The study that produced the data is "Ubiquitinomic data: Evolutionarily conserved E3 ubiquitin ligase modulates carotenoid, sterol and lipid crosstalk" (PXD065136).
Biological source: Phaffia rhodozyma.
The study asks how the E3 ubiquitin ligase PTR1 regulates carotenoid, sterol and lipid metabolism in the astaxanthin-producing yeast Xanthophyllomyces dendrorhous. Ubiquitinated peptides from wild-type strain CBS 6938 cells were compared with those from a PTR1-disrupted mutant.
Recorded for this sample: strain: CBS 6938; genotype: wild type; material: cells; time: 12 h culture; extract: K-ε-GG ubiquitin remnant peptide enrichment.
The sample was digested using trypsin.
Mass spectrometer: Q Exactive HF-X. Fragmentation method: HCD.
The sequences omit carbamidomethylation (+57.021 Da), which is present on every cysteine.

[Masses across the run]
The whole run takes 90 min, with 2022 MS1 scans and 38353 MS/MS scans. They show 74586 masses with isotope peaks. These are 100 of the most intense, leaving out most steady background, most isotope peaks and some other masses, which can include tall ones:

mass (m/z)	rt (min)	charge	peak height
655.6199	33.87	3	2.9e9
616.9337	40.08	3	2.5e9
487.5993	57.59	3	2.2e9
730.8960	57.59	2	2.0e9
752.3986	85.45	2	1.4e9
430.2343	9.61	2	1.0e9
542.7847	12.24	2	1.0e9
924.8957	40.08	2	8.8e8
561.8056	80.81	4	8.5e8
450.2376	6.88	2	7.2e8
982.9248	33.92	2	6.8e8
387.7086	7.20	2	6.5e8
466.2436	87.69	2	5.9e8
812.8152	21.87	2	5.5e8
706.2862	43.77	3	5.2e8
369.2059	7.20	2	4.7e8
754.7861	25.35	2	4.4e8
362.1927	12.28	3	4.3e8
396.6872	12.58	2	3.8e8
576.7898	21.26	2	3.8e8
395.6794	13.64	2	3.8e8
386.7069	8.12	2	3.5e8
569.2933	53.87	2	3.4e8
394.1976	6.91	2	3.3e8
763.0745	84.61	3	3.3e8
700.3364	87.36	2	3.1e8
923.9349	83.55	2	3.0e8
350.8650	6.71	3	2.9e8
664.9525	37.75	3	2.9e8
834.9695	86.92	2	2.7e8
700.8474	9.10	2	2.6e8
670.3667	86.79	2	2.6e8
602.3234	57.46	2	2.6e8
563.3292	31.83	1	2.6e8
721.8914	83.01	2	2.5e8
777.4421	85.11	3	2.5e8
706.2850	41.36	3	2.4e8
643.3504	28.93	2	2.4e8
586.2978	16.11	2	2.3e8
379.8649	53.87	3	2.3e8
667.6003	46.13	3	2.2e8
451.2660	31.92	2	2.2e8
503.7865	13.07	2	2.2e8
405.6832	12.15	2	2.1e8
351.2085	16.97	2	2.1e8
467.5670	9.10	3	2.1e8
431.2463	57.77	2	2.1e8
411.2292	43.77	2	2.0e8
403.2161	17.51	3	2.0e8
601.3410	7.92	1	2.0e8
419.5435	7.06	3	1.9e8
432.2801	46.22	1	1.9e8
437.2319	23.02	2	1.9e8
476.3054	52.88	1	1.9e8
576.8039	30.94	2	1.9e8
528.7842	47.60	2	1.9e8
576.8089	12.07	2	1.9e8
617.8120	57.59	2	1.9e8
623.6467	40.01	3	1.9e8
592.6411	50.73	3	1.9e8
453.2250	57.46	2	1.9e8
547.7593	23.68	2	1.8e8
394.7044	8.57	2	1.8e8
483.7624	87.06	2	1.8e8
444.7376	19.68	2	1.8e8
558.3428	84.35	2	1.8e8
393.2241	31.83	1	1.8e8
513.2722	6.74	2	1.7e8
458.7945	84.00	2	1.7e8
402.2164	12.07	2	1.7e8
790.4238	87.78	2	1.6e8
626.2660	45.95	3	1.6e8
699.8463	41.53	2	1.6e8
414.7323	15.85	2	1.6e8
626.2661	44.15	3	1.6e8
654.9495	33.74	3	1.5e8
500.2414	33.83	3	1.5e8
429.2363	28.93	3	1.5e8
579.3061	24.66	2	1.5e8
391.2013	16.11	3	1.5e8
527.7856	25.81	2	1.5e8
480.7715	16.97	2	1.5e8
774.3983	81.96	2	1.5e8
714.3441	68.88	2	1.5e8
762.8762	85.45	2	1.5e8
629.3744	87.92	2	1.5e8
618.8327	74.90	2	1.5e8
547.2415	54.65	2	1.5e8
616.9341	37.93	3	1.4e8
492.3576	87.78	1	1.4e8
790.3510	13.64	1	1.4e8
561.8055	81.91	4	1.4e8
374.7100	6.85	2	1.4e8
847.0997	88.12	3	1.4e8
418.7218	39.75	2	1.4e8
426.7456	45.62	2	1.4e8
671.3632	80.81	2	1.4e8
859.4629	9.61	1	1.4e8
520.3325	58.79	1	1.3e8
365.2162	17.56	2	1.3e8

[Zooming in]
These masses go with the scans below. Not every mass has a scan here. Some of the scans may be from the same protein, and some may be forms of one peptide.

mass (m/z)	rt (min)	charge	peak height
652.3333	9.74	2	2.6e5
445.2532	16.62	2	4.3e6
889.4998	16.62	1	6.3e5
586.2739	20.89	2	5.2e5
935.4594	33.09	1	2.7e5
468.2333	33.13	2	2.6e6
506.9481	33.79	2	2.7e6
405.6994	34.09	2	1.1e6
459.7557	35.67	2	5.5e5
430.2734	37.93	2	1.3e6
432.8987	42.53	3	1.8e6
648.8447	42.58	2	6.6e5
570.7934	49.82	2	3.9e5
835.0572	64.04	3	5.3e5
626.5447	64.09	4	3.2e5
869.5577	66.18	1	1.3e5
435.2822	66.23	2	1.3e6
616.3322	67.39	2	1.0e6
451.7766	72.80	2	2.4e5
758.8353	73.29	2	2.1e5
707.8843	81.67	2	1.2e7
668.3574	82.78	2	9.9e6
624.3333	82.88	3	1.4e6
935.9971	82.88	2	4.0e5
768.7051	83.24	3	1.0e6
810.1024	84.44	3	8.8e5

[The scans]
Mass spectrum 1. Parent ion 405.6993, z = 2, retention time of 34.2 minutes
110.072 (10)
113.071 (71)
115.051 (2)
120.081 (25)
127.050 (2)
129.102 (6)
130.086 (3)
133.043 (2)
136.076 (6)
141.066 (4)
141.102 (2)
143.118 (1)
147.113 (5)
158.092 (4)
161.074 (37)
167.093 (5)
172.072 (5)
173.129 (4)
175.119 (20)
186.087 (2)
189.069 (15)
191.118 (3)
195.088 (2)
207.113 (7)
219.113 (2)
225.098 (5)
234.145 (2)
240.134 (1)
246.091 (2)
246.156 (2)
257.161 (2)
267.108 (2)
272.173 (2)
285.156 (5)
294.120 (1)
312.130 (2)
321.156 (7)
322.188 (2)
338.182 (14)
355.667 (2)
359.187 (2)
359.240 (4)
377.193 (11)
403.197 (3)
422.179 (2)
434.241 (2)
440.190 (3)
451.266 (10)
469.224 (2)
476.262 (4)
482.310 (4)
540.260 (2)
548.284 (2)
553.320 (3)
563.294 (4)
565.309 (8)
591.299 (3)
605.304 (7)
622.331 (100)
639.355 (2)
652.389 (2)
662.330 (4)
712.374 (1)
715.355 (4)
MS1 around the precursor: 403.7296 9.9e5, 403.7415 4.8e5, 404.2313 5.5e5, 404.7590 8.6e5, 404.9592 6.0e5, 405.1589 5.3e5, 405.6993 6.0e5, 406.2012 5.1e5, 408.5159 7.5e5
What each peak is: 622.331 is y5+, 161.074 is a2+, 175.119 is y1+, 189.069 is b2+, 338.182 is y2+, 377.193 is y6++, 451.266 is y3+, 565.309 is y4+, 605.304 is y5-NH3+, 321.156 is y2-NH3+, 136.076 is immonium Y, 172.072 is int GN, 285.156 is int GNL, 158.092 is y1-NH3+, 548.284 is y4-NH3+, 434.241 is y3-NH3+, 246.091 is b3+
Proposed sequence: GMGNLYR
Probability correct: 0.99

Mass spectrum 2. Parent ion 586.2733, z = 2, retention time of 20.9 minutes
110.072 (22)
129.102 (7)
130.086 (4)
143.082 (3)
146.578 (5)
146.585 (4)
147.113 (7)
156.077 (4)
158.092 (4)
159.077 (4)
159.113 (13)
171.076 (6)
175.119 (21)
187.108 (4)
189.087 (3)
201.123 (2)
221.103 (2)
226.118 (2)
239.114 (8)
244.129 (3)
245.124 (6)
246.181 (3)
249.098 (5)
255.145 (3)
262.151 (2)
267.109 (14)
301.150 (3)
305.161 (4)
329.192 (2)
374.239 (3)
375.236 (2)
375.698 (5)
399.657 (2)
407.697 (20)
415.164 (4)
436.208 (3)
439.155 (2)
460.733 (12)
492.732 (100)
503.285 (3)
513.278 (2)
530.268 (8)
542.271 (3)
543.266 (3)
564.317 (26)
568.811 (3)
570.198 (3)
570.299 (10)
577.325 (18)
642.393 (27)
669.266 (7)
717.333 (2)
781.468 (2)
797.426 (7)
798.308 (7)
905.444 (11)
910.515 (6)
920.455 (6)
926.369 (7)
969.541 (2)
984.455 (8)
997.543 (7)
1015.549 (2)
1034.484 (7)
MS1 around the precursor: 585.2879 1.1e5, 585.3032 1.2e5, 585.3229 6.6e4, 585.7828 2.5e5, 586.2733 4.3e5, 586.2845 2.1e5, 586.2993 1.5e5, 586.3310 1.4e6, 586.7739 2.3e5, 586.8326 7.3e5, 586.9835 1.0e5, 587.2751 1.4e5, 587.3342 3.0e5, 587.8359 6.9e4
What each peak is: 110.072 is immonium H, 267.109 is b2+, 905.444 is y8+, 239.114 is a2+, 147.113 is y1+, 669.266 is b6+, 129.102 is y1-H2O+, 926.369 is b8+, 798.308 is b7+, 1034.484 is y9+, 249.098 is b2-H2O+, 130.086 is y1-NH3+, 570.198 is b5+, 503.285 is y4+, 246.181 is y2+, 374.239 is y3+, 439.155 is b4+, 399.657 is b7++
Proposed sequence: HEGDMVEQVK
Probability correct: 0.99

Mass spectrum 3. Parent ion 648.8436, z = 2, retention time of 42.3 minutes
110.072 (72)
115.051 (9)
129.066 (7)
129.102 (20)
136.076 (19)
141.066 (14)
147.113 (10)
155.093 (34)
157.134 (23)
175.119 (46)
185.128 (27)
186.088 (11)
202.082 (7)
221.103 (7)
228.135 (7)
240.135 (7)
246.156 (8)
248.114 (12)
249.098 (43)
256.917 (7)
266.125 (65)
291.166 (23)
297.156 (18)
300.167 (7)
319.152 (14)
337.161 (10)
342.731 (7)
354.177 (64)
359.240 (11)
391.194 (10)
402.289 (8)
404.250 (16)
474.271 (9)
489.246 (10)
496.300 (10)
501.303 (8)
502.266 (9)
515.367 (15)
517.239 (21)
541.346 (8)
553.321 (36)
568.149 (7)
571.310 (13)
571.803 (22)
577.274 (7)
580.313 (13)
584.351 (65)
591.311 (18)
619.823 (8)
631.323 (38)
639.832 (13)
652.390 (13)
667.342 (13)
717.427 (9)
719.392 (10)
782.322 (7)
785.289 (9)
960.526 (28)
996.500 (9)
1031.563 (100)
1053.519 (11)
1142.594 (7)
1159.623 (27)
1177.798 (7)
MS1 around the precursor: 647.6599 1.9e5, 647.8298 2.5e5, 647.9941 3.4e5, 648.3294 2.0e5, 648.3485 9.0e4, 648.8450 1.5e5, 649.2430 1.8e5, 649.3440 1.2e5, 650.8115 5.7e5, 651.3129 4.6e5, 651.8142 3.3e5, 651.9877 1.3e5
What each peak is: 1031.563 is y9+, 110.072 is immonium H, 266.125 is b2+, 175.119 is y1+, 249.098 is b2-NH3+, 960.526 is y8+, 1159.623 is y10+, 571.803 is y10-NH3++, 515.367 is y4+, 319.152 is b3-H2O+, 571.310 is y10-H2O++, 580.313 is y10++, 248.114 is b2-H2O+, 337.161 is b3+, 717.427 is y6+, 129.066 is int AG, 1142.594 is y10-NH3+, 782.322 is b7+
Proposed sequence: HQAGWSDVLKR
Probability correct: 0.99

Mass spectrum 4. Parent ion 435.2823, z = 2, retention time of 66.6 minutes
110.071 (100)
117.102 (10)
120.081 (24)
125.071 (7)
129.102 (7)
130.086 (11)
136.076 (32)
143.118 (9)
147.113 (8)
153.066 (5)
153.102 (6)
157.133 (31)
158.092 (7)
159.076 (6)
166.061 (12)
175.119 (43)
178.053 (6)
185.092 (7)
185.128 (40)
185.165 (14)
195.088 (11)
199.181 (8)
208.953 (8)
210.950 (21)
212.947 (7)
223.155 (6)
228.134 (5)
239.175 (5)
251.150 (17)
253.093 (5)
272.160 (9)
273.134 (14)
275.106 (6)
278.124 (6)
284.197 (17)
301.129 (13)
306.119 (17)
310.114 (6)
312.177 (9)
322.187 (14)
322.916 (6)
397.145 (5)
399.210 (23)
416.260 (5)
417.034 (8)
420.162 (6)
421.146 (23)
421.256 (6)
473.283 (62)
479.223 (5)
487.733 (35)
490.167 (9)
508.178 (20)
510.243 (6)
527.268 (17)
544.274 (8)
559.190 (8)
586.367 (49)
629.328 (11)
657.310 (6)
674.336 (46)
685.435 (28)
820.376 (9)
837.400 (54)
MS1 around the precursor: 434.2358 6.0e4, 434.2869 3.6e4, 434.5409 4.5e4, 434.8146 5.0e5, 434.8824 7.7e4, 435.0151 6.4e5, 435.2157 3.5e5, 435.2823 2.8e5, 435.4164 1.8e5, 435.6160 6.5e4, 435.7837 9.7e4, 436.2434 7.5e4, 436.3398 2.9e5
What each peak is: 473.283 is y5+, 586.367 is y6+, 175.119 is y1+, 185.128 is b2+, 157.133 is a2+, 685.435 is y7+, 284.197 is b3+, 158.092 is y1-NH3+, 416.260 is y4+
Proposed sequence: ALVIGALGR
Probability correct: 0.99

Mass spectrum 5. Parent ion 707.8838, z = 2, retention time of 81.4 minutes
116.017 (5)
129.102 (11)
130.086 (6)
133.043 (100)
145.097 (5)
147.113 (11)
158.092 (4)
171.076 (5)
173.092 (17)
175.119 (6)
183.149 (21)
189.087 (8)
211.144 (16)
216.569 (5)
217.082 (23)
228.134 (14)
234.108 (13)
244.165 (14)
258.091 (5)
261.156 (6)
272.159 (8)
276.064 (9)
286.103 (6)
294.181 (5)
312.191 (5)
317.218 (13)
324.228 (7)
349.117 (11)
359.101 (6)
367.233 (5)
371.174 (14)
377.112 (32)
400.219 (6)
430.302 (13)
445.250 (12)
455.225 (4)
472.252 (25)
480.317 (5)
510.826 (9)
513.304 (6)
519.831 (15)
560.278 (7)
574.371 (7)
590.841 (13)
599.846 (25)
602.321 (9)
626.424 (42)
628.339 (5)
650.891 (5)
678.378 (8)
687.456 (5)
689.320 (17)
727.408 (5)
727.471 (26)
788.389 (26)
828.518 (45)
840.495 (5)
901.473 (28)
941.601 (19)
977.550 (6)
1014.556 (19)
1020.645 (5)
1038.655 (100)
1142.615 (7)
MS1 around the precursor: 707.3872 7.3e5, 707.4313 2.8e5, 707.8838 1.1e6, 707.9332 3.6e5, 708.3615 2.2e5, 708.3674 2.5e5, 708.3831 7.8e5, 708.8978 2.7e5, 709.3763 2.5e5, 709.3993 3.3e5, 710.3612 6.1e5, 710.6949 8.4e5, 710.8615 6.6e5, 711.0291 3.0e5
What each peak is: 133.043 is immonium C(cam), 1038.655 is y10+, 828.518 is y8+, 626.424 is y6+, 377.112 is b3+, 727.471 is y7+, 599.846 is y11++, 217.082 is b2+, 941.601 is y9+, 519.831 is y10++, 371.174 is int CPL, 590.841 is y11-H2O++, 317.218 is y3+, 430.302 is y4+, 147.113 is y1+, 349.117 is a3+, 129.102 is y1-H2O+, 276.064 is int DC, 510.826 is y10-H2O++, 189.087 is a2+, 359.101 is b3-H2O+, 130.086 is y1-NH3+, 258.091 is int CP, 312.191 is int PLT, 1020.645 is y10-H2O+, 294.181 is int PLT-H2O, 480.317 is int PVLGL, 367.233 is int PVLG
Proposed sequence: TDCPLTTPVLGLK
Probability correct: 0.99
Likely co-fragmented peptide: LPLLHIVGVPNNK, 2+, precursor 707.43. Ions: 211.144 is b2+, 261.156 is y2+, 324.228 is b3+, 472.252 is y4+, 574.371 is b5+, 628.339 is y6+, 687.456 is b6+, 727.408 is y7+, 840.495 is y8+, 977.550 is y9+

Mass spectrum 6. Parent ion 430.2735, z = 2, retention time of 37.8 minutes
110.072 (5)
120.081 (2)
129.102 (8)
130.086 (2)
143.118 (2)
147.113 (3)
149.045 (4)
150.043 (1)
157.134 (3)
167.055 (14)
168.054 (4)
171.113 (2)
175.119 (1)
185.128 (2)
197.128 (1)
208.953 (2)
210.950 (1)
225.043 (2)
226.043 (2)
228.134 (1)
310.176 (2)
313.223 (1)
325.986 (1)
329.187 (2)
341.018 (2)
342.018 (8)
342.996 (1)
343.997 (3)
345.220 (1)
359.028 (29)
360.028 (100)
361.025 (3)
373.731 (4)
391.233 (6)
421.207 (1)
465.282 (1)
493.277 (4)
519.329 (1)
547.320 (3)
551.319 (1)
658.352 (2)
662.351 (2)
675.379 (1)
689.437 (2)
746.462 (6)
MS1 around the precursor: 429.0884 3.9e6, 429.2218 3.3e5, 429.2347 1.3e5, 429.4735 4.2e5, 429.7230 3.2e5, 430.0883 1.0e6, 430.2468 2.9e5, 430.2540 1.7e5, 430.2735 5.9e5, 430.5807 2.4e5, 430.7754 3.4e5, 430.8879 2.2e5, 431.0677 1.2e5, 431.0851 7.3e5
What each peak is: 129.102 is y1-H2O+, 746.462 is y7+, 391.233 is y3+, 373.731 is y7++, 147.113 is y1+, 130.086 is y1-NH3+, 171.113 is b2+, 143.118 is a2+, 689.437 is y6+, 120.081 is immonium F, 228.134 is b3+, 519.329 is y4+, 345.220 is y6++
Proposed sequence: LGGLKPFK
Probability correct: 0.90

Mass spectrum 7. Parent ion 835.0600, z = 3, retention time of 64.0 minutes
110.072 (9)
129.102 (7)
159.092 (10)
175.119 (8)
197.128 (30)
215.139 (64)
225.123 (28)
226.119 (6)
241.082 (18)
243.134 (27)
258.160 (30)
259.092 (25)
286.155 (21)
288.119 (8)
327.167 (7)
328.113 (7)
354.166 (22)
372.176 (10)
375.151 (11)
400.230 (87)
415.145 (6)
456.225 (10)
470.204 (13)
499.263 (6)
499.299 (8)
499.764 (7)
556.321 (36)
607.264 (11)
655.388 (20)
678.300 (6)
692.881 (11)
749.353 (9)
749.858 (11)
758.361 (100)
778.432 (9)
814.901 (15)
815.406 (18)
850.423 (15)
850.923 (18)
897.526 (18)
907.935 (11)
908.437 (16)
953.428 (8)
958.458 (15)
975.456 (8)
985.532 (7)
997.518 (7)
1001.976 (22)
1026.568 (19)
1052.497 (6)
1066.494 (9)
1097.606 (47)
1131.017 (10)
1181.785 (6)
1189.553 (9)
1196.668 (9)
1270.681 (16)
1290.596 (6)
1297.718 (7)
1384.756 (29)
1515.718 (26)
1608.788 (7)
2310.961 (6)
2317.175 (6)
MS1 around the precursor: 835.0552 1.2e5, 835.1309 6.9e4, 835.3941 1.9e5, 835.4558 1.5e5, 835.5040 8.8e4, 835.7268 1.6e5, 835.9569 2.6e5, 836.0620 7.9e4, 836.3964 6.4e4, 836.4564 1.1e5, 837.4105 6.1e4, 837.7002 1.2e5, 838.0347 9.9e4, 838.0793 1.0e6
What each peak is: 758.361 is y12++, 215.139 is a2+, 225.123 is b2-H2O+, 243.134 is b2+, 1515.718 is y12+, 259.092 is int EE, 354.166 is b3-H2O+, 1001.976 is y17++, 850.923 is y14++ iso1, 241.082 is int EE-H2O, 815.406 is y13++ iso1, 908.437 is y15++ iso1, 814.901 is y13++, 850.423 is y14++, 958.458 is y16++, 470.204 is y3+, 375.151 is int STDA, 907.935 is y15++, 607.264 is y4+, 749.858 is y12-H2O++ iso1, 372.176 is b3+, 1131.017 is y19++, 110.072 is immonium H, 1189.553 is y9+, 749.353 is y12-H2O++, 1066.494 is y18++, 288.119 is int TDA, 953.428 is y7+, 327.167 is int PQT, 129.102 is y1-H2O+, 1290.596 is y10+, 1052.497 is y8+, 226.119 is int PQ, 678.300 is y5+
Proposed sequence: ELEESTDALPQTHVQFAHCYK
Probability correct: 0.99

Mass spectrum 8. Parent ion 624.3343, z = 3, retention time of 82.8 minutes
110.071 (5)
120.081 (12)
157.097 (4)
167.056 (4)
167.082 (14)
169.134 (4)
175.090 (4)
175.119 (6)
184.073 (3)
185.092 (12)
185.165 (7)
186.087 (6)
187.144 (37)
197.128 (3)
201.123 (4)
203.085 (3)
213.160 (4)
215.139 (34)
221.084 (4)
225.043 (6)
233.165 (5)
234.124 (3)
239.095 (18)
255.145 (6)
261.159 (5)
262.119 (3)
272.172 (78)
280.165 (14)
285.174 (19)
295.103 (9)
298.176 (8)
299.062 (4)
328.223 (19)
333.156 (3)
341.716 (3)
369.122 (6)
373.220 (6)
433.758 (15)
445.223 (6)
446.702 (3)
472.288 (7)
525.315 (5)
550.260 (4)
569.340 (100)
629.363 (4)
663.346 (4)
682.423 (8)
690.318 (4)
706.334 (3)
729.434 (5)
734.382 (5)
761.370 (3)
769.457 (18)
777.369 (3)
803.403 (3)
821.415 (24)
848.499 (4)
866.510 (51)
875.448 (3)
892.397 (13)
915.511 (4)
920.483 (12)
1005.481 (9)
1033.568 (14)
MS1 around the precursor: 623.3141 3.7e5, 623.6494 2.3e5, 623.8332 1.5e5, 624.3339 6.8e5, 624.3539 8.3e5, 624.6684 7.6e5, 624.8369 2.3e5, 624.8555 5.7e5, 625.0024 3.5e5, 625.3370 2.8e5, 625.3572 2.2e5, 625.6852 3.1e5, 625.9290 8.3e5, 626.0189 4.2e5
What each peak is: 569.340 is y5+, 272.172 is y2+, 866.510 is y8+, 285.174 is y5++, 769.457 is y7+, 433.758 is y8++, 167.082 is int PS-H2O, 280.165 is int LPS-H2O, 892.397 is b7+, 120.081 is immonium F, 185.092 is int PS, 1005.481 is b8+, 682.423 is y6+, 298.176 is int LPS, 472.288 is y4+, 255.145 is y2-NH3+, 445.223 is b3+, 175.119 is y1+, 373.220 is y3+, 169.134 is int PV-CO, 848.499 is y8-H2O+, 175.090 is a2+, 157.097 is int PS-CO, 201.123 is int SL, 446.702 is b7++, 706.334 is b5+, 333.156 is int NFA, 203.085 is b2+, 341.716 is y6++, 777.369 is b6+, 262.119 is int NF, 197.128 is int PV, 234.124 is int NF-CO
Proposed sequence: MAK[GG]NFADLPSLPVTPR
Probability correct: 0.99
Likely co-fragmented peptide: TILVSALYDPR, 2+, precursor 624.35. Ions: 215.139 is b2+, 328.223 is b3+, 550.260 is y4+, 663.346 is y5+, 734.382 is y6+, 821.415 is y7+, 920.483 is y8+, 1033.568 is y9+

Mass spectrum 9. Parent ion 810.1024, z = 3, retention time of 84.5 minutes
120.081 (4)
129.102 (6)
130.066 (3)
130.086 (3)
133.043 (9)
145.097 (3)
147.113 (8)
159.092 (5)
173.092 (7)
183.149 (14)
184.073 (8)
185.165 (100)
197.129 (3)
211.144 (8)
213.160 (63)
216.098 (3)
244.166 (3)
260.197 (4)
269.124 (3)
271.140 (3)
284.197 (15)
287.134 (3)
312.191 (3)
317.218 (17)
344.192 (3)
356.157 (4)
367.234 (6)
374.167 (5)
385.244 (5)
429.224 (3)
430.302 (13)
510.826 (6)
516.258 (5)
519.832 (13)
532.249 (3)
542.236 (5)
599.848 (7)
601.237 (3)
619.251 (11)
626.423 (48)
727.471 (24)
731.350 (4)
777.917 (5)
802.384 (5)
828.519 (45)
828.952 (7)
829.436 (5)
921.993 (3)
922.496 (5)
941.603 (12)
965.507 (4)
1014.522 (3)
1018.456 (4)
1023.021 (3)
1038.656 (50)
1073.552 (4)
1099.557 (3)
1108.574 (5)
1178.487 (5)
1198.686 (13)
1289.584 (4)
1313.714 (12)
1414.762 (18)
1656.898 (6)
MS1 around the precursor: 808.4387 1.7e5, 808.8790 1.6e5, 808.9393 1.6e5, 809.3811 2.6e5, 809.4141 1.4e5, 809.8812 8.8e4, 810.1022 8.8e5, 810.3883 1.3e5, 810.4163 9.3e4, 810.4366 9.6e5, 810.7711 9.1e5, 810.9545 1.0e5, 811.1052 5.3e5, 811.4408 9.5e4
Compared with scan 5, the neutral mass is about 1013.53 Da heavier. Recurring here: scan 5's y4+, y6+, y7+, y8+, y9+, y10+, y10++ and y11++.
What each peak is: 185.165 is a2+, 213.160 is b2+, 1038.656 is y10+, 626.423 is y6+, 828.519 is y8+, 727.471 is y7+, 1414.762 is y13+, 317.218 is y3+, 284.197 is b3+, 183.149 is int PL-CO, 519.832 is y10++, 1198.686 is y11+, 430.302 is y4+, 941.603 is y9+, 1313.714 is y12+, 619.251 is int K[GG]TDC, 133.043 is immonium C(cam), 147.113 is y1+, 211.144 is int PL, 828.952 is y14++, 173.092 is int AT, 599.848 is y11++, 129.102 is y1-H2O+, 1656.898 is y14+, 510.826 is y10-H2O++, 367.234 is b4-H2O+, 159.092 is immonium W, 1108.574 is y19++, 374.167 is int ATNS, 516.258 is int SWK[GG], 385.244 is b4+, 922.496 is y15++ iso1, 260.197 is y2+, 965.507 is y16++, 921.993 is y15++, 312.191 is int PLT, 429.224 is int WK[GG], 344.192 is int K[GG]T, 130.086 is y1-NH3+, 269.124 is int ATN-H2O, 287.134 is int ATN, 197.129 is int PV, 216.098 is int TN, 1099.557 is y19-H2O++, 145.097 is int AT-CO
Proposed sequence: LVATNSWK[GG]TDCPLTTPVLGLK
Probability correct: 0.99

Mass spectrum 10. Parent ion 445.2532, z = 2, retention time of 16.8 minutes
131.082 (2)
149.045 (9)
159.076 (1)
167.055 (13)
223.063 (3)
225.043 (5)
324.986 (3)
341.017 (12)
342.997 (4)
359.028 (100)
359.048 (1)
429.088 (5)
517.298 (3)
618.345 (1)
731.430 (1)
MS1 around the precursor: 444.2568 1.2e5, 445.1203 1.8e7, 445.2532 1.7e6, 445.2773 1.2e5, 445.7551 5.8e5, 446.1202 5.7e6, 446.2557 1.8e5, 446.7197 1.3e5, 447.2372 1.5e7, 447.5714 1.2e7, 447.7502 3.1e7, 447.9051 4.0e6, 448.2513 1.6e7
What each peak is: 517.298 is y5+, 131.082 is a2+, 618.345 is y6+, 159.076 is b2+, 731.430 is y7+
Proposed sequence: SALTPTTAK
Probability correct: 0.90

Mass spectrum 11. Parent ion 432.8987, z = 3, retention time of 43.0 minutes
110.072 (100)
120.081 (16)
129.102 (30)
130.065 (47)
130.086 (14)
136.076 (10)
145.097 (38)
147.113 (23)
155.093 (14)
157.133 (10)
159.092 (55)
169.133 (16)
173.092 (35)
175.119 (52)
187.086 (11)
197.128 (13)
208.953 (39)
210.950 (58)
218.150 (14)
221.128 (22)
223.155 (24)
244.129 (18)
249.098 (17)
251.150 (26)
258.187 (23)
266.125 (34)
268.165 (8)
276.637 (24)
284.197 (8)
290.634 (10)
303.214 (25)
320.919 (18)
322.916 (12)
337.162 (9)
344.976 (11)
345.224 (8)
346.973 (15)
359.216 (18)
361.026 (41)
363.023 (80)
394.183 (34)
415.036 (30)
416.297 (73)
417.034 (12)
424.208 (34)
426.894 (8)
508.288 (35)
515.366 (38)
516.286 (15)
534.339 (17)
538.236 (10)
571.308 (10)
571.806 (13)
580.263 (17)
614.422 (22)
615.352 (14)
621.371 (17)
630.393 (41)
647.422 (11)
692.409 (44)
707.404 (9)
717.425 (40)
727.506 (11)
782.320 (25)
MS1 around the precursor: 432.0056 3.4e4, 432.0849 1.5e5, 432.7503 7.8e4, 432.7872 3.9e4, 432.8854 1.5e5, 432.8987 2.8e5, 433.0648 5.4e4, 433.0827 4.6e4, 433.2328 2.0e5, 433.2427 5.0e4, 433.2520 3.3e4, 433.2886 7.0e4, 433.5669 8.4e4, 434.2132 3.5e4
The same neutral mass as scan 3, at another charge. The peaks in common include that scan's b2+, b3+, b7+, y1+, y4+ and y6+.
What each peak is: 110.072 is immonium H, 416.297 is y3+, 159.092 is immonium W, 175.119 is y1+, 630.393 is y5+, 717.425 is y6+, 515.366 is y4+, 394.183 is b4+, 266.125 is b2+, 782.320 is b7+, 303.214 is y2+, 258.187 is y4++, 359.216 is y6++, 580.263 is b5+, 249.098 is b2-NH3+, 516.286 is y9++, 571.806 is y10-NH3++, 571.308 is y10-H2O++, 290.634 is b5++, 337.162 is b3+, 426.894 is precursor-H2O+++
Proposed sequence: HQAGWSDVLKR
Probability correct: 0.99

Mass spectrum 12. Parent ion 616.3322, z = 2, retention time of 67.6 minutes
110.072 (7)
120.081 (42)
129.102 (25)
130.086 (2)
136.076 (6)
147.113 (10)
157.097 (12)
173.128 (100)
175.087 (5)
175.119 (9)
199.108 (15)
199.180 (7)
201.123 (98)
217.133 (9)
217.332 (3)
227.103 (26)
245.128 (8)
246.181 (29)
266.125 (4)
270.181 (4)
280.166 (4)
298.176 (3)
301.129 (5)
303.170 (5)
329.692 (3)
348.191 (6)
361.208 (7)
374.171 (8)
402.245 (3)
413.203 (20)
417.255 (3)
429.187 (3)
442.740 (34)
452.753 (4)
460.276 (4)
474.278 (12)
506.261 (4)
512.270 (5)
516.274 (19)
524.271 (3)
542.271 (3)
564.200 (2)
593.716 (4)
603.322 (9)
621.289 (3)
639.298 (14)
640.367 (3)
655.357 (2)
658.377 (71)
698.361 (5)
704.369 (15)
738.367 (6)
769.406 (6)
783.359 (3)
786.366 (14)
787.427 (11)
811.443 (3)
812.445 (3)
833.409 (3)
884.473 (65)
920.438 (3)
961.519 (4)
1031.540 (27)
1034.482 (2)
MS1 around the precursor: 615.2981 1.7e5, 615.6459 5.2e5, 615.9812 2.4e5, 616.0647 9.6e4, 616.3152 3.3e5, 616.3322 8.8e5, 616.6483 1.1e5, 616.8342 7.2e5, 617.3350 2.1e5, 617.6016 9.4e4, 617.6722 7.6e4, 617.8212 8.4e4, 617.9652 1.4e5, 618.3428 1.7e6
What each peak is: 173.128 is a2+, 201.123 is b2+, 658.377 is y6+, 884.473 is y8+, 120.081 is immonium F, 442.740 is y8++, 246.181 is y2+, 1031.540 is y9+, 227.103 is int PE, 129.102 is y1-H2O+, 413.203 is int PTVD, 516.274 is y9++, 199.108 is int PT, 639.298 is int PEPTVD, 147.113 is y1+, 217.133 is int FP-CO, 374.171 is int FPE, 245.128 is int FP, 361.208 is y3+, 348.191 is b3+, 769.406 is y7-H2O+, 512.270 is int PTVDV, 460.276 is y4+, 280.166 is int PTV-H2O, 640.367 is y6-H2O+, 298.176 is int PTV, 329.692 is y6++, 524.271 is int PEPTV, 130.086 is y1-NH3+
Proposed sequence: TVFPEPTVDVK
Probability correct: 0.99

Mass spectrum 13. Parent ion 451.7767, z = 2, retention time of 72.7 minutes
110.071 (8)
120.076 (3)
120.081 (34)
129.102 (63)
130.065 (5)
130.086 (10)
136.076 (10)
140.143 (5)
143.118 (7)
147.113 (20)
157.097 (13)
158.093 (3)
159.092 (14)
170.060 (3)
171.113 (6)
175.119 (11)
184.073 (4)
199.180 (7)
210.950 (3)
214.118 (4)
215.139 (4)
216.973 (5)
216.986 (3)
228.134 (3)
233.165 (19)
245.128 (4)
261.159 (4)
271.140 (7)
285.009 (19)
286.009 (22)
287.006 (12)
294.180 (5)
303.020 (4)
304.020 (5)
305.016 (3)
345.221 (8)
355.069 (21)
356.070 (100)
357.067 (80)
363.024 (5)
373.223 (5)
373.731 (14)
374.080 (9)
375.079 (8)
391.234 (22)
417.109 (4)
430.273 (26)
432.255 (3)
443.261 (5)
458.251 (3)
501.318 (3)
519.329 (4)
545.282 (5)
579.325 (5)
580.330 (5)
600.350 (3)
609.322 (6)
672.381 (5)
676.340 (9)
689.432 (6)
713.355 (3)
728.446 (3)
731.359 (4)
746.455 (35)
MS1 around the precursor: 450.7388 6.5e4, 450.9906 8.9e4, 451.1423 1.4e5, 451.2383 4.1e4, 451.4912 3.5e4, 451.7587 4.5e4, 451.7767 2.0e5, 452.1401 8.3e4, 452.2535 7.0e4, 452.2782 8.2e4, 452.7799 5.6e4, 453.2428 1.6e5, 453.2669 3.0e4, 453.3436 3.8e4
Compared with scan 6, this peptide measures about 43.01 Da heavier. Shared peaks include that scan's y1+, y3+, y4+, y6+, y6++, y7+ and y7++. Moved by the same mass: scan 6's b2+ to 214.118, b3+ to 271.140.
What each peak is: 129.102 is a1+, 746.455 is y7+, 120.081 is immonium F, 391.234 is y3+, 147.113 is y1+, 373.731 is y7++, 157.097 is b1+, 130.086 is y1-NH3+, 345.221 is y6++, 271.140 is b3+, 689.432 is y6+, 443.261 is precursor-NH3++, 294.180 is y2+, 373.223 is y3-H2O+, 519.329 is y4+, 214.118 is b2+, 228.134 is int GGL, 501.318 is y4-H2O+
Proposed sequence: [Carbamyl]-LGGLKPFK
Probability correct: 0.85
Alternative assignments: other [0.15]

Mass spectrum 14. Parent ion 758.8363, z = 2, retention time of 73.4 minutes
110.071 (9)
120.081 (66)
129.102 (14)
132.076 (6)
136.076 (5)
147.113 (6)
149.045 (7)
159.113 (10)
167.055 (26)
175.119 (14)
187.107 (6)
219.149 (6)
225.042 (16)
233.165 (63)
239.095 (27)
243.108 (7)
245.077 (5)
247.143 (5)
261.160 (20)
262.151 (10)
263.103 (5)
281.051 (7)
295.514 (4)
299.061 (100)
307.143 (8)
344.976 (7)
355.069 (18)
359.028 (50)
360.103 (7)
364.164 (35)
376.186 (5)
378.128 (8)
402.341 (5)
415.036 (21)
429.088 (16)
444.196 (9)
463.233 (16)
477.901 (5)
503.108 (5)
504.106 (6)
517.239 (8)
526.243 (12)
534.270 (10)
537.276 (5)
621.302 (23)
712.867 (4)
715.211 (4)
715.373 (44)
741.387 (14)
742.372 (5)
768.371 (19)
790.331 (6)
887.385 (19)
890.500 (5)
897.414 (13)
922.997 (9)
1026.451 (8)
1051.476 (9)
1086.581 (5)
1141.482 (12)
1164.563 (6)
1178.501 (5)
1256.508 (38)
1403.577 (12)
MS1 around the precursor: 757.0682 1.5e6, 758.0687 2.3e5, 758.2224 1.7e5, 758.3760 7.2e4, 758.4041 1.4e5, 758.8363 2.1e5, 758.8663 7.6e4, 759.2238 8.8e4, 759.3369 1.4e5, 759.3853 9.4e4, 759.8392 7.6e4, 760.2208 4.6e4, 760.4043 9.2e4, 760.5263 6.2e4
What each peak is: 120.081 is immonium F, 233.165 is a2+, 1256.508 is y11+, 364.164 is y3+, 621.302 is y6+, 261.160 is b2+, 768.371 is y7+, 463.233 is y4+, 129.102 is y1-H2O+, 897.414 is y8+, 1403.577 is y12+, 1141.482 is y10+, 534.270 is y5+, 307.143 is y2+, 517.239 is y5-NH3+, 1026.451 is y9+, 378.128 is int FDD, 360.103 is int DDE, 147.113 is y1+, 376.186 is b3+
Proposed sequence: IFDDEEFSAVGCK
Probability correct: 0.99

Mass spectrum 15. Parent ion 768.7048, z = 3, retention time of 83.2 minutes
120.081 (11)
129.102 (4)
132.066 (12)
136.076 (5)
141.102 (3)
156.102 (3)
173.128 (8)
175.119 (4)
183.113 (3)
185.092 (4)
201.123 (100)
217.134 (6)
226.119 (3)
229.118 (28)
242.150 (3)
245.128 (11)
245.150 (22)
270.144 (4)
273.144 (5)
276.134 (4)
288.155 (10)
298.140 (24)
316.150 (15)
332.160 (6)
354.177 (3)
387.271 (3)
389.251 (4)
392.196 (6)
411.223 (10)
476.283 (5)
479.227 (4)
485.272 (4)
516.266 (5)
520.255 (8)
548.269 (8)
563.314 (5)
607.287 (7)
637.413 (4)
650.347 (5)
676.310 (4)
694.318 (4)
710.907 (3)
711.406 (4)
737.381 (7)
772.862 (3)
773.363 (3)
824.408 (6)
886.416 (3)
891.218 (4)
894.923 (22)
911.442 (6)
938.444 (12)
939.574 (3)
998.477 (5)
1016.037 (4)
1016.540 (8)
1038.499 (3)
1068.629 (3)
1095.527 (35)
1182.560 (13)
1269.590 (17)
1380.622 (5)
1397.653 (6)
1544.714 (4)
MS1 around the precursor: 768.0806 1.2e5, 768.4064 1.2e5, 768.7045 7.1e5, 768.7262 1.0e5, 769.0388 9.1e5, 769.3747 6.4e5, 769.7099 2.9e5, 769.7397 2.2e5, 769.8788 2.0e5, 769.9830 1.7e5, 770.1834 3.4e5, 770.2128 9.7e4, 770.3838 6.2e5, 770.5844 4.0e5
What each peak is: 201.123 is a2+, 1095.527 is y10+, 229.118 is b2+, 298.140 is b3-H2O+, 894.923 is y16++, 1269.590 is y12+, 316.150 is b3+, 1182.560 is y11+, 938.444 is y17++, 245.128 is int PF, 120.081 is immonium F, 411.223 is b4-H2O+, 288.155 is a3+, 548.269 is y10++, 520.255 is int PFFQ, 607.287 is int PFFQS, 737.381 is y6+, 217.134 is int PF-CO, 392.196 is int PFF, 911.442 is y8+, 824.408 is y7+, 1397.653 is y13+, 332.160 is int SPF, 516.266 is b5+, 998.477 is y9+, 650.347 is y5+, 1380.622 is y13-NH3+, 476.283 is y3+, 563.314 is y4+, 389.251 is y2+, 185.092 is int SP, 1544.714 is y14+, 276.134 is int FQ, 129.102 is y1-H2O+, 479.227 is int SPFF, 694.318 is int PFFQSS, 773.363 is y14++ iso1, 772.862 is y14++, 886.416 is y16-NH3++, 1038.499 is y19++
Proposed sequence: DISLSPFFQSSPSSSSSSSK[GG]K
Probability correct: 0.99

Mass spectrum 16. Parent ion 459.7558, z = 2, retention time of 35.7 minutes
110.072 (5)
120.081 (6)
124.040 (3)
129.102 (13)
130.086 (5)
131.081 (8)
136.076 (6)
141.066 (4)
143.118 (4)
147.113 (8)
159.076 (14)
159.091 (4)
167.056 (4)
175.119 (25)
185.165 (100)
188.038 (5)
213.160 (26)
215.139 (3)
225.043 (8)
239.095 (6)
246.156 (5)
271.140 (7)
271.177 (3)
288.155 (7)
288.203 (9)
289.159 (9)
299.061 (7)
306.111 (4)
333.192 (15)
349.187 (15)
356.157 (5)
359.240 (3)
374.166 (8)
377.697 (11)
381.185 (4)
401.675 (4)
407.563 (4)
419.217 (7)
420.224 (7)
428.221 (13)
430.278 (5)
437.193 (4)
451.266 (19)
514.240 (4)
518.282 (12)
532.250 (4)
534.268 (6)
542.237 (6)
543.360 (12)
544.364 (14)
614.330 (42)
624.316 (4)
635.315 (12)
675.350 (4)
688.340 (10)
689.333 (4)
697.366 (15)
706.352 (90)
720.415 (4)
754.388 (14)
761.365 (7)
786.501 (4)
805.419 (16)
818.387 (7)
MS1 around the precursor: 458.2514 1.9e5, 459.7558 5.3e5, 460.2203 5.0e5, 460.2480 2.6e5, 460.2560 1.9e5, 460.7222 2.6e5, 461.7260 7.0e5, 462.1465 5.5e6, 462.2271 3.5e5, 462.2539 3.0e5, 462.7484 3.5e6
What each peak is: 185.165 is a2+, 706.352 is y6+, 213.160 is b2+, 805.419 is y7+, 333.192 is y2+, 754.388 is b7-H2O+, 129.102 is y1-H2O+, 635.315 is y5+, 688.340 is y6-H2O+, 374.166 is int ATNS, 147.113 is y1+, 420.224 is y3+, 534.268 is y4+, 130.086 is y1-NH3+, 159.091 is immonium W
Proposed sequence: LVATNSWK
Probability correct: 0.99

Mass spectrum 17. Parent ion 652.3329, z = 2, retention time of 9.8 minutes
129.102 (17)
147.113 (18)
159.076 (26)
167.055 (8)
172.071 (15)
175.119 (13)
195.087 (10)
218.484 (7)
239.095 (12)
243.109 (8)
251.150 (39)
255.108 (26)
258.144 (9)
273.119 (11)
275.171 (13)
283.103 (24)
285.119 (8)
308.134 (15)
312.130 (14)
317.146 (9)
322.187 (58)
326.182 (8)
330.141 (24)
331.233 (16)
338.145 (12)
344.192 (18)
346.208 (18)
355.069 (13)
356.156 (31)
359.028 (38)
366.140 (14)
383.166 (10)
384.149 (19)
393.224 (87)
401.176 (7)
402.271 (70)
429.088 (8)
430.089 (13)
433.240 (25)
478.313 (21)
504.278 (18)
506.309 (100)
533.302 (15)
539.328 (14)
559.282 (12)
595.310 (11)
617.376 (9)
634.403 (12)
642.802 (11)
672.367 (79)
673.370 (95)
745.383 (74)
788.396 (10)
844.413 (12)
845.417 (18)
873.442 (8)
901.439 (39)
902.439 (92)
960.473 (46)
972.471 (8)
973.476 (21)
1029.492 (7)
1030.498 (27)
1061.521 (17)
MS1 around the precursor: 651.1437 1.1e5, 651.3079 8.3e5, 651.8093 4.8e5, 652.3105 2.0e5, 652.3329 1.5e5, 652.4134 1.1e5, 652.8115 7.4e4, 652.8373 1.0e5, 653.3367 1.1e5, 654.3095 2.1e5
What each peak is: 745.383 is y7+, 960.473 is y9+, 344.192 is b2+, 1061.521 is y10+, 533.302 is y5+, 175.119 is y1+, 559.282 is b4+, 326.182 is b2-H2O+, 873.442 is y8+
Proposed sequence: K[GG]TSQPDTASVR
Probability correct: 0.99
Likely co-fragmented peptide: TGNGAGGDPAASAQK, 2+, precursor 651.31. Ions: 147.113 is y1+, 159.076 is b2+, 273.119 is b3+, 275.171 is y2+, 330.141 is b4+, 346.208 is y3+, 401.176 is b5+, 433.240 is y4+, 504.278 is y5+, 672.367 is y7+, 844.413 is y9+, 901.439 is y10+, 972.471 is y11+, 1029.492 is y12+

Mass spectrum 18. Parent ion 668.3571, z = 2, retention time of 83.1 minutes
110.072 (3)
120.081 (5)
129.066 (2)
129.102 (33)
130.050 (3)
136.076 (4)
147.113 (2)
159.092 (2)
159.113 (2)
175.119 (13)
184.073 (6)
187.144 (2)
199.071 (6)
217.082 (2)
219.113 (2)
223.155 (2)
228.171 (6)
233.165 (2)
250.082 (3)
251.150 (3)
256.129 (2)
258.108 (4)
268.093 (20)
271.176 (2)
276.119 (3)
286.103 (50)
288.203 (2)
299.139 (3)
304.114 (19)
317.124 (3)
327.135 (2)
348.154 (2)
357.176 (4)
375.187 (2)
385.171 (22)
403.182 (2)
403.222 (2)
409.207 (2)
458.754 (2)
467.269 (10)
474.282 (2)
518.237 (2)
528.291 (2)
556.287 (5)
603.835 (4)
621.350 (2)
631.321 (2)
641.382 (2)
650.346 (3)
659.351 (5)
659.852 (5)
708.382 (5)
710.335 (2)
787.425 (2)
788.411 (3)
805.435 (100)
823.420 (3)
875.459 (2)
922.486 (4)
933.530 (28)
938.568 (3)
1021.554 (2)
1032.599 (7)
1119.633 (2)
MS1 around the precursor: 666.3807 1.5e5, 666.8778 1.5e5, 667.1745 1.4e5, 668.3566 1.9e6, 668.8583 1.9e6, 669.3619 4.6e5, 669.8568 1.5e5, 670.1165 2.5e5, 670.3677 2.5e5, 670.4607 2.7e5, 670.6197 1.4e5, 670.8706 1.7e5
What each peak is: 805.435 is y6+, 286.103 is b3-H2O+, 933.530 is y7+, 385.171 is b4-H2O+, 304.114 is b3+, 175.119 is y1+, 467.269 is y7++, 1032.599 is y8+, 199.071 is b2-H2O+, 228.171 is int VK, 708.382 is y5+, 120.081 is immonium F, 659.852 is precursor-H2O++ iso1, 659.351 is precursor-H2O++, 603.835 is y10++, 276.119 is a3+, 130.050 is b1+, 788.411 is y6-NH3+, 159.092 is immonium W, 288.203 is y2+, 403.182 is b4+, 1119.633 is y9+, 458.754 is y7-NH3++, 271.176 is y2-NH3+, 787.425 is y6-H2O+, 474.282 is y3+, 217.082 is b2+, 375.187 is a4+, 621.350 is y4+, 403.222 is y6++, 518.237 is int PSFW, 631.321 is int PSFWL
Proposed sequence: [Acetyl]-SSSVKPSFWLR
Probability correct: 0.99

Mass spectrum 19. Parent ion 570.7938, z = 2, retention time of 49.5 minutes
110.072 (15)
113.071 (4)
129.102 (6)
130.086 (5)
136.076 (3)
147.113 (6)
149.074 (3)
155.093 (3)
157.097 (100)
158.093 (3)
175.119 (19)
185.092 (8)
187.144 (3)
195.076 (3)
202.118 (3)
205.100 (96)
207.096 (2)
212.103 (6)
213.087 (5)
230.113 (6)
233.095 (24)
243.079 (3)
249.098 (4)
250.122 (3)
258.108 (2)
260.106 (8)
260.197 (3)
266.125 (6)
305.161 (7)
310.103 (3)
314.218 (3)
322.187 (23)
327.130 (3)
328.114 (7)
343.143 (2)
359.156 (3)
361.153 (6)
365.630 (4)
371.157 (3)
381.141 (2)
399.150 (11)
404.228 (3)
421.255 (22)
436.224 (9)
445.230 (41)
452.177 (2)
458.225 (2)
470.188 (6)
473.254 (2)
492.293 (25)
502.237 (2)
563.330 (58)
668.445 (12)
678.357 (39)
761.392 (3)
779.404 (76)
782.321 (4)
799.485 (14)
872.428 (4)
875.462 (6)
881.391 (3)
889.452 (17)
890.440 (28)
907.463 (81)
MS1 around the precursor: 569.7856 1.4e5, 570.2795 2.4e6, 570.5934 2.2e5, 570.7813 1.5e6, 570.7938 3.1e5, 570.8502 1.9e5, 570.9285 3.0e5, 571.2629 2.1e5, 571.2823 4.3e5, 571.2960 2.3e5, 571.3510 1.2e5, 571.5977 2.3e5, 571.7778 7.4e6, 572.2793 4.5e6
Compared with scan 3, this peptide measures about 156.10 Da lighter. The peaks in common include that scan's b2+ and b7+. Shifted by that mass: that scan's y9+ to 875.462 (y8+ here).
What each peak is: 110.072 is immonium H, 147.113 is y1+, 266.125 is b2+, 875.462 is y8+, 129.102 is y1-H2O+, 130.086 is y1-NH3+, 782.321 is b7+, 249.098 is b2-NH3+, 881.391 is b8+, 260.197 is y2+
Proposed sequence: HQAGWSDVLK
Probability correct: 0.90
Likely co-fragmented peptide: TMQTDAAVFR, 2+, precursor 570.28. Ions: 175.119 is y1+, 233.095 is b2+, 322.187 is y2+, 361.153 is b3+, 421.255 is y3+, 492.293 is y4+, 563.330 is y5+, 678.357 is y6+, 779.404 is y7+, 907.463 is y8+

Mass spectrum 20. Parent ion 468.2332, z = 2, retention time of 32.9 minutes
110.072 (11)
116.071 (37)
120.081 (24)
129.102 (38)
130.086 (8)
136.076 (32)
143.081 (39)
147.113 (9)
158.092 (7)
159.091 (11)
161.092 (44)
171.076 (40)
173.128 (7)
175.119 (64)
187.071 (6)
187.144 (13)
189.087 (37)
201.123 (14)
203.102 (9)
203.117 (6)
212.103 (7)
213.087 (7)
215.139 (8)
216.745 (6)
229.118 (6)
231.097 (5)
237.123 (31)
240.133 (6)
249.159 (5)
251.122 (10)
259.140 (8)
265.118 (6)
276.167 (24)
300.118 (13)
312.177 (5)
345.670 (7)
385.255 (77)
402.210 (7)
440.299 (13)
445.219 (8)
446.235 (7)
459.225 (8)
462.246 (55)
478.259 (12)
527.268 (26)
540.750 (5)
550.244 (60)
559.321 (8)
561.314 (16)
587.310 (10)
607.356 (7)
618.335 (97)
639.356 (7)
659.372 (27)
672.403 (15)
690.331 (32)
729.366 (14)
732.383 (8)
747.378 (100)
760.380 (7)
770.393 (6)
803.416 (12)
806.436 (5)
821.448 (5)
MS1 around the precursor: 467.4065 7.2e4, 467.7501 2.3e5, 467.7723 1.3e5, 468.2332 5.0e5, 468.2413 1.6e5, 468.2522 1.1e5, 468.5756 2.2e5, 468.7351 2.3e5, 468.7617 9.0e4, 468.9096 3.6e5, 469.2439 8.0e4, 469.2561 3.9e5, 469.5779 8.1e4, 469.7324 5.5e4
What each peak is: 747.378 is y6+, 618.335 is y5+, 175.119 is y1+, 462.246 is y3+, 161.092 is a2+, 171.076 is b2-H2O+, 189.087 is b2+, 276.167 is y2+, 561.314 is y4+, 729.366 is y6-H2O+, 300.118 is b3-H2O+, 159.091 is immonium W, 203.102 is int TE-CO, 445.219 is y3-NH3+, 459.225 is precursor-H2O++, 259.140 is y2-NH3+, 158.092 is y1-NH3+, 213.087 is int TE-H2O, 187.071 is int EG, 231.097 is int TE
Proposed sequence: STEGVWTR
Probability correct: 0.99

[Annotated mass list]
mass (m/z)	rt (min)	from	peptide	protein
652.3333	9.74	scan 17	K[GG]TSQPDTASVR	Phosphatidate phosphatase APP1 catalytic domain-containing protein (A0A0F7SG16)
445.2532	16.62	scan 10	SALTPTTAK	Saccharopine dehydrogenase [NAD(+), L-lysine-forming] (A0A0F7SHI1)
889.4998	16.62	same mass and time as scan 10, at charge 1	SALTPTTAK	Saccharopine dehydrogenase [NAD(+), L-lysine-forming] (A0A0F7SHI1)
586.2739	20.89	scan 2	HEGDMVEQVK	Saccharopine dehydrogenase [NAD(+), L-lysine-forming] (A0A0F7SHI1)
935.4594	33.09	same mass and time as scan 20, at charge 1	STEGVWTR	Saccharopine dehydrogenase [NAD(+), L-lysine-forming] (A0A0F7SHI1)
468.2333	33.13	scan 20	STEGVWTR	Saccharopine dehydrogenase [NAD(+), L-lysine-forming] (A0A0F7SHI1)
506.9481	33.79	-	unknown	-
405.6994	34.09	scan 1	GMGNLYR	Phosphatidate phosphatase APP1 catalytic domain-containing protein (A0A0F7SG16)
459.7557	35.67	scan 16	LVATNSWK	Saccharopine dehydrogenase [NAD(+), L-lysine-forming] (A0A0F7SHI1)
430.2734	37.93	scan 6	LGGLKPFK	Saccharopine dehydrogenase [NAD(+), L-lysine-forming] (A0A0F7SHI1)
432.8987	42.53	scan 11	HQAGWSDVLKR	Saccharopine dehydrogenase [NAD(+), L-lysine-forming] (A0A0F7SHI1)
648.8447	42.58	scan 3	HQAGWSDVLKR	Saccharopine dehydrogenase [NAD(+), L-lysine-forming] (A0A0F7SHI1)
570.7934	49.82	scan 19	HQAGWSDVLK	Saccharopine dehydrogenase [NAD(+), L-lysine-forming] (A0A0F7SHI1)
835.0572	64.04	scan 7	ELEESTDALPQTHVQFAHCYK	Saccharopine dehydrogenase [NAD(+), L-lysine-forming] (A0A0F7SHI1)
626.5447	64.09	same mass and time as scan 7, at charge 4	ELEESTDALPQTHVQFAHCYK	Saccharopine dehydrogenase [NAD(+), L-lysine-forming] (A0A0F7SHI1)
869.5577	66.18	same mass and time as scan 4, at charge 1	ALVIGALGR	Saccharopine dehydrogenase [NAD(+), L-lysine-forming] (A0A0F7SHI1)
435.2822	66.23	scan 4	ALVIGALGR	Saccharopine dehydrogenase [NAD(+), L-lysine-forming] (A0A0F7SHI1)
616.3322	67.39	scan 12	TVFPEPTVDVK	Saccharopine dehydrogenase [NAD(+), L-lysine-forming] (A0A0F7SHI1)
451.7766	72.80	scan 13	[Carbamyl]-LGGLKPFK	Saccharopine dehydrogenase [NAD(+), L-lysine-forming] (A0A0F7SHI1)
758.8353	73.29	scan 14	IFDDEEFSAVGCK	Saccharopine dehydrogenase [NAD(+), L-lysine-forming] (A0A0F7SHI1)
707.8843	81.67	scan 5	TDCPLTTPVLGLK	Saccharopine dehydrogenase [NAD(+), L-lysine-forming] (A0A0F7SHI1)
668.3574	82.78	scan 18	[Acetyl]-SSSVKPSFWLR	Saccharopine dehydrogenase [NAD(+), L-lysine-forming] (A0A0F7SHI1)
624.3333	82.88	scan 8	MAK[GG]NFADLPSLPVTPR	Phosphatidate phosphatase APP1 catalytic domain-containing protein (A0A0F7SG16)
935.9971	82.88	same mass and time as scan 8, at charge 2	MAK[GG]NFADLPSLPVTPR	Phosphatidate phosphatase APP1 catalytic domain-containing protein (A0A0F7SG16)
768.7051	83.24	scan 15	DISLSPFFQSSPSSSSSSSK[GG]K	Phosphatidate phosphatase APP1 catalytic domain-containing protein (A0A0F7SG16)
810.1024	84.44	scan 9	LVATNSWK[GG]TDCPLTTPVLGLK	Saccharopine dehydrogenase [NAD(+), L-lysine-forming] (A0A0F7SHI1)

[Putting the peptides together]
- Scans 1, 8, 15 and 17: 4 peptides of Phosphatidate phosphatase APP1 catalytic domain-containing protein (A0A0F7SG16, Phaffia rhodozyma). These scans cover residues 187-202, 241-271 and 598-604 of its 1010 residues.
- Scans 2, 3, 4, 5, 6, 7, 9, 10, 11, 12, 13, 14, 16, 18, 19 and 20: 14 peptides of Saccharopine dehydrogenase [NAD(+), L-lysine-forming] (A0A0F7SHI1, Phaffia rhodozyma). These scans cover residues 2-12, 22-30, 48-113, 163-180, 192-200, 294-304 and 347-354 of its 371 residues.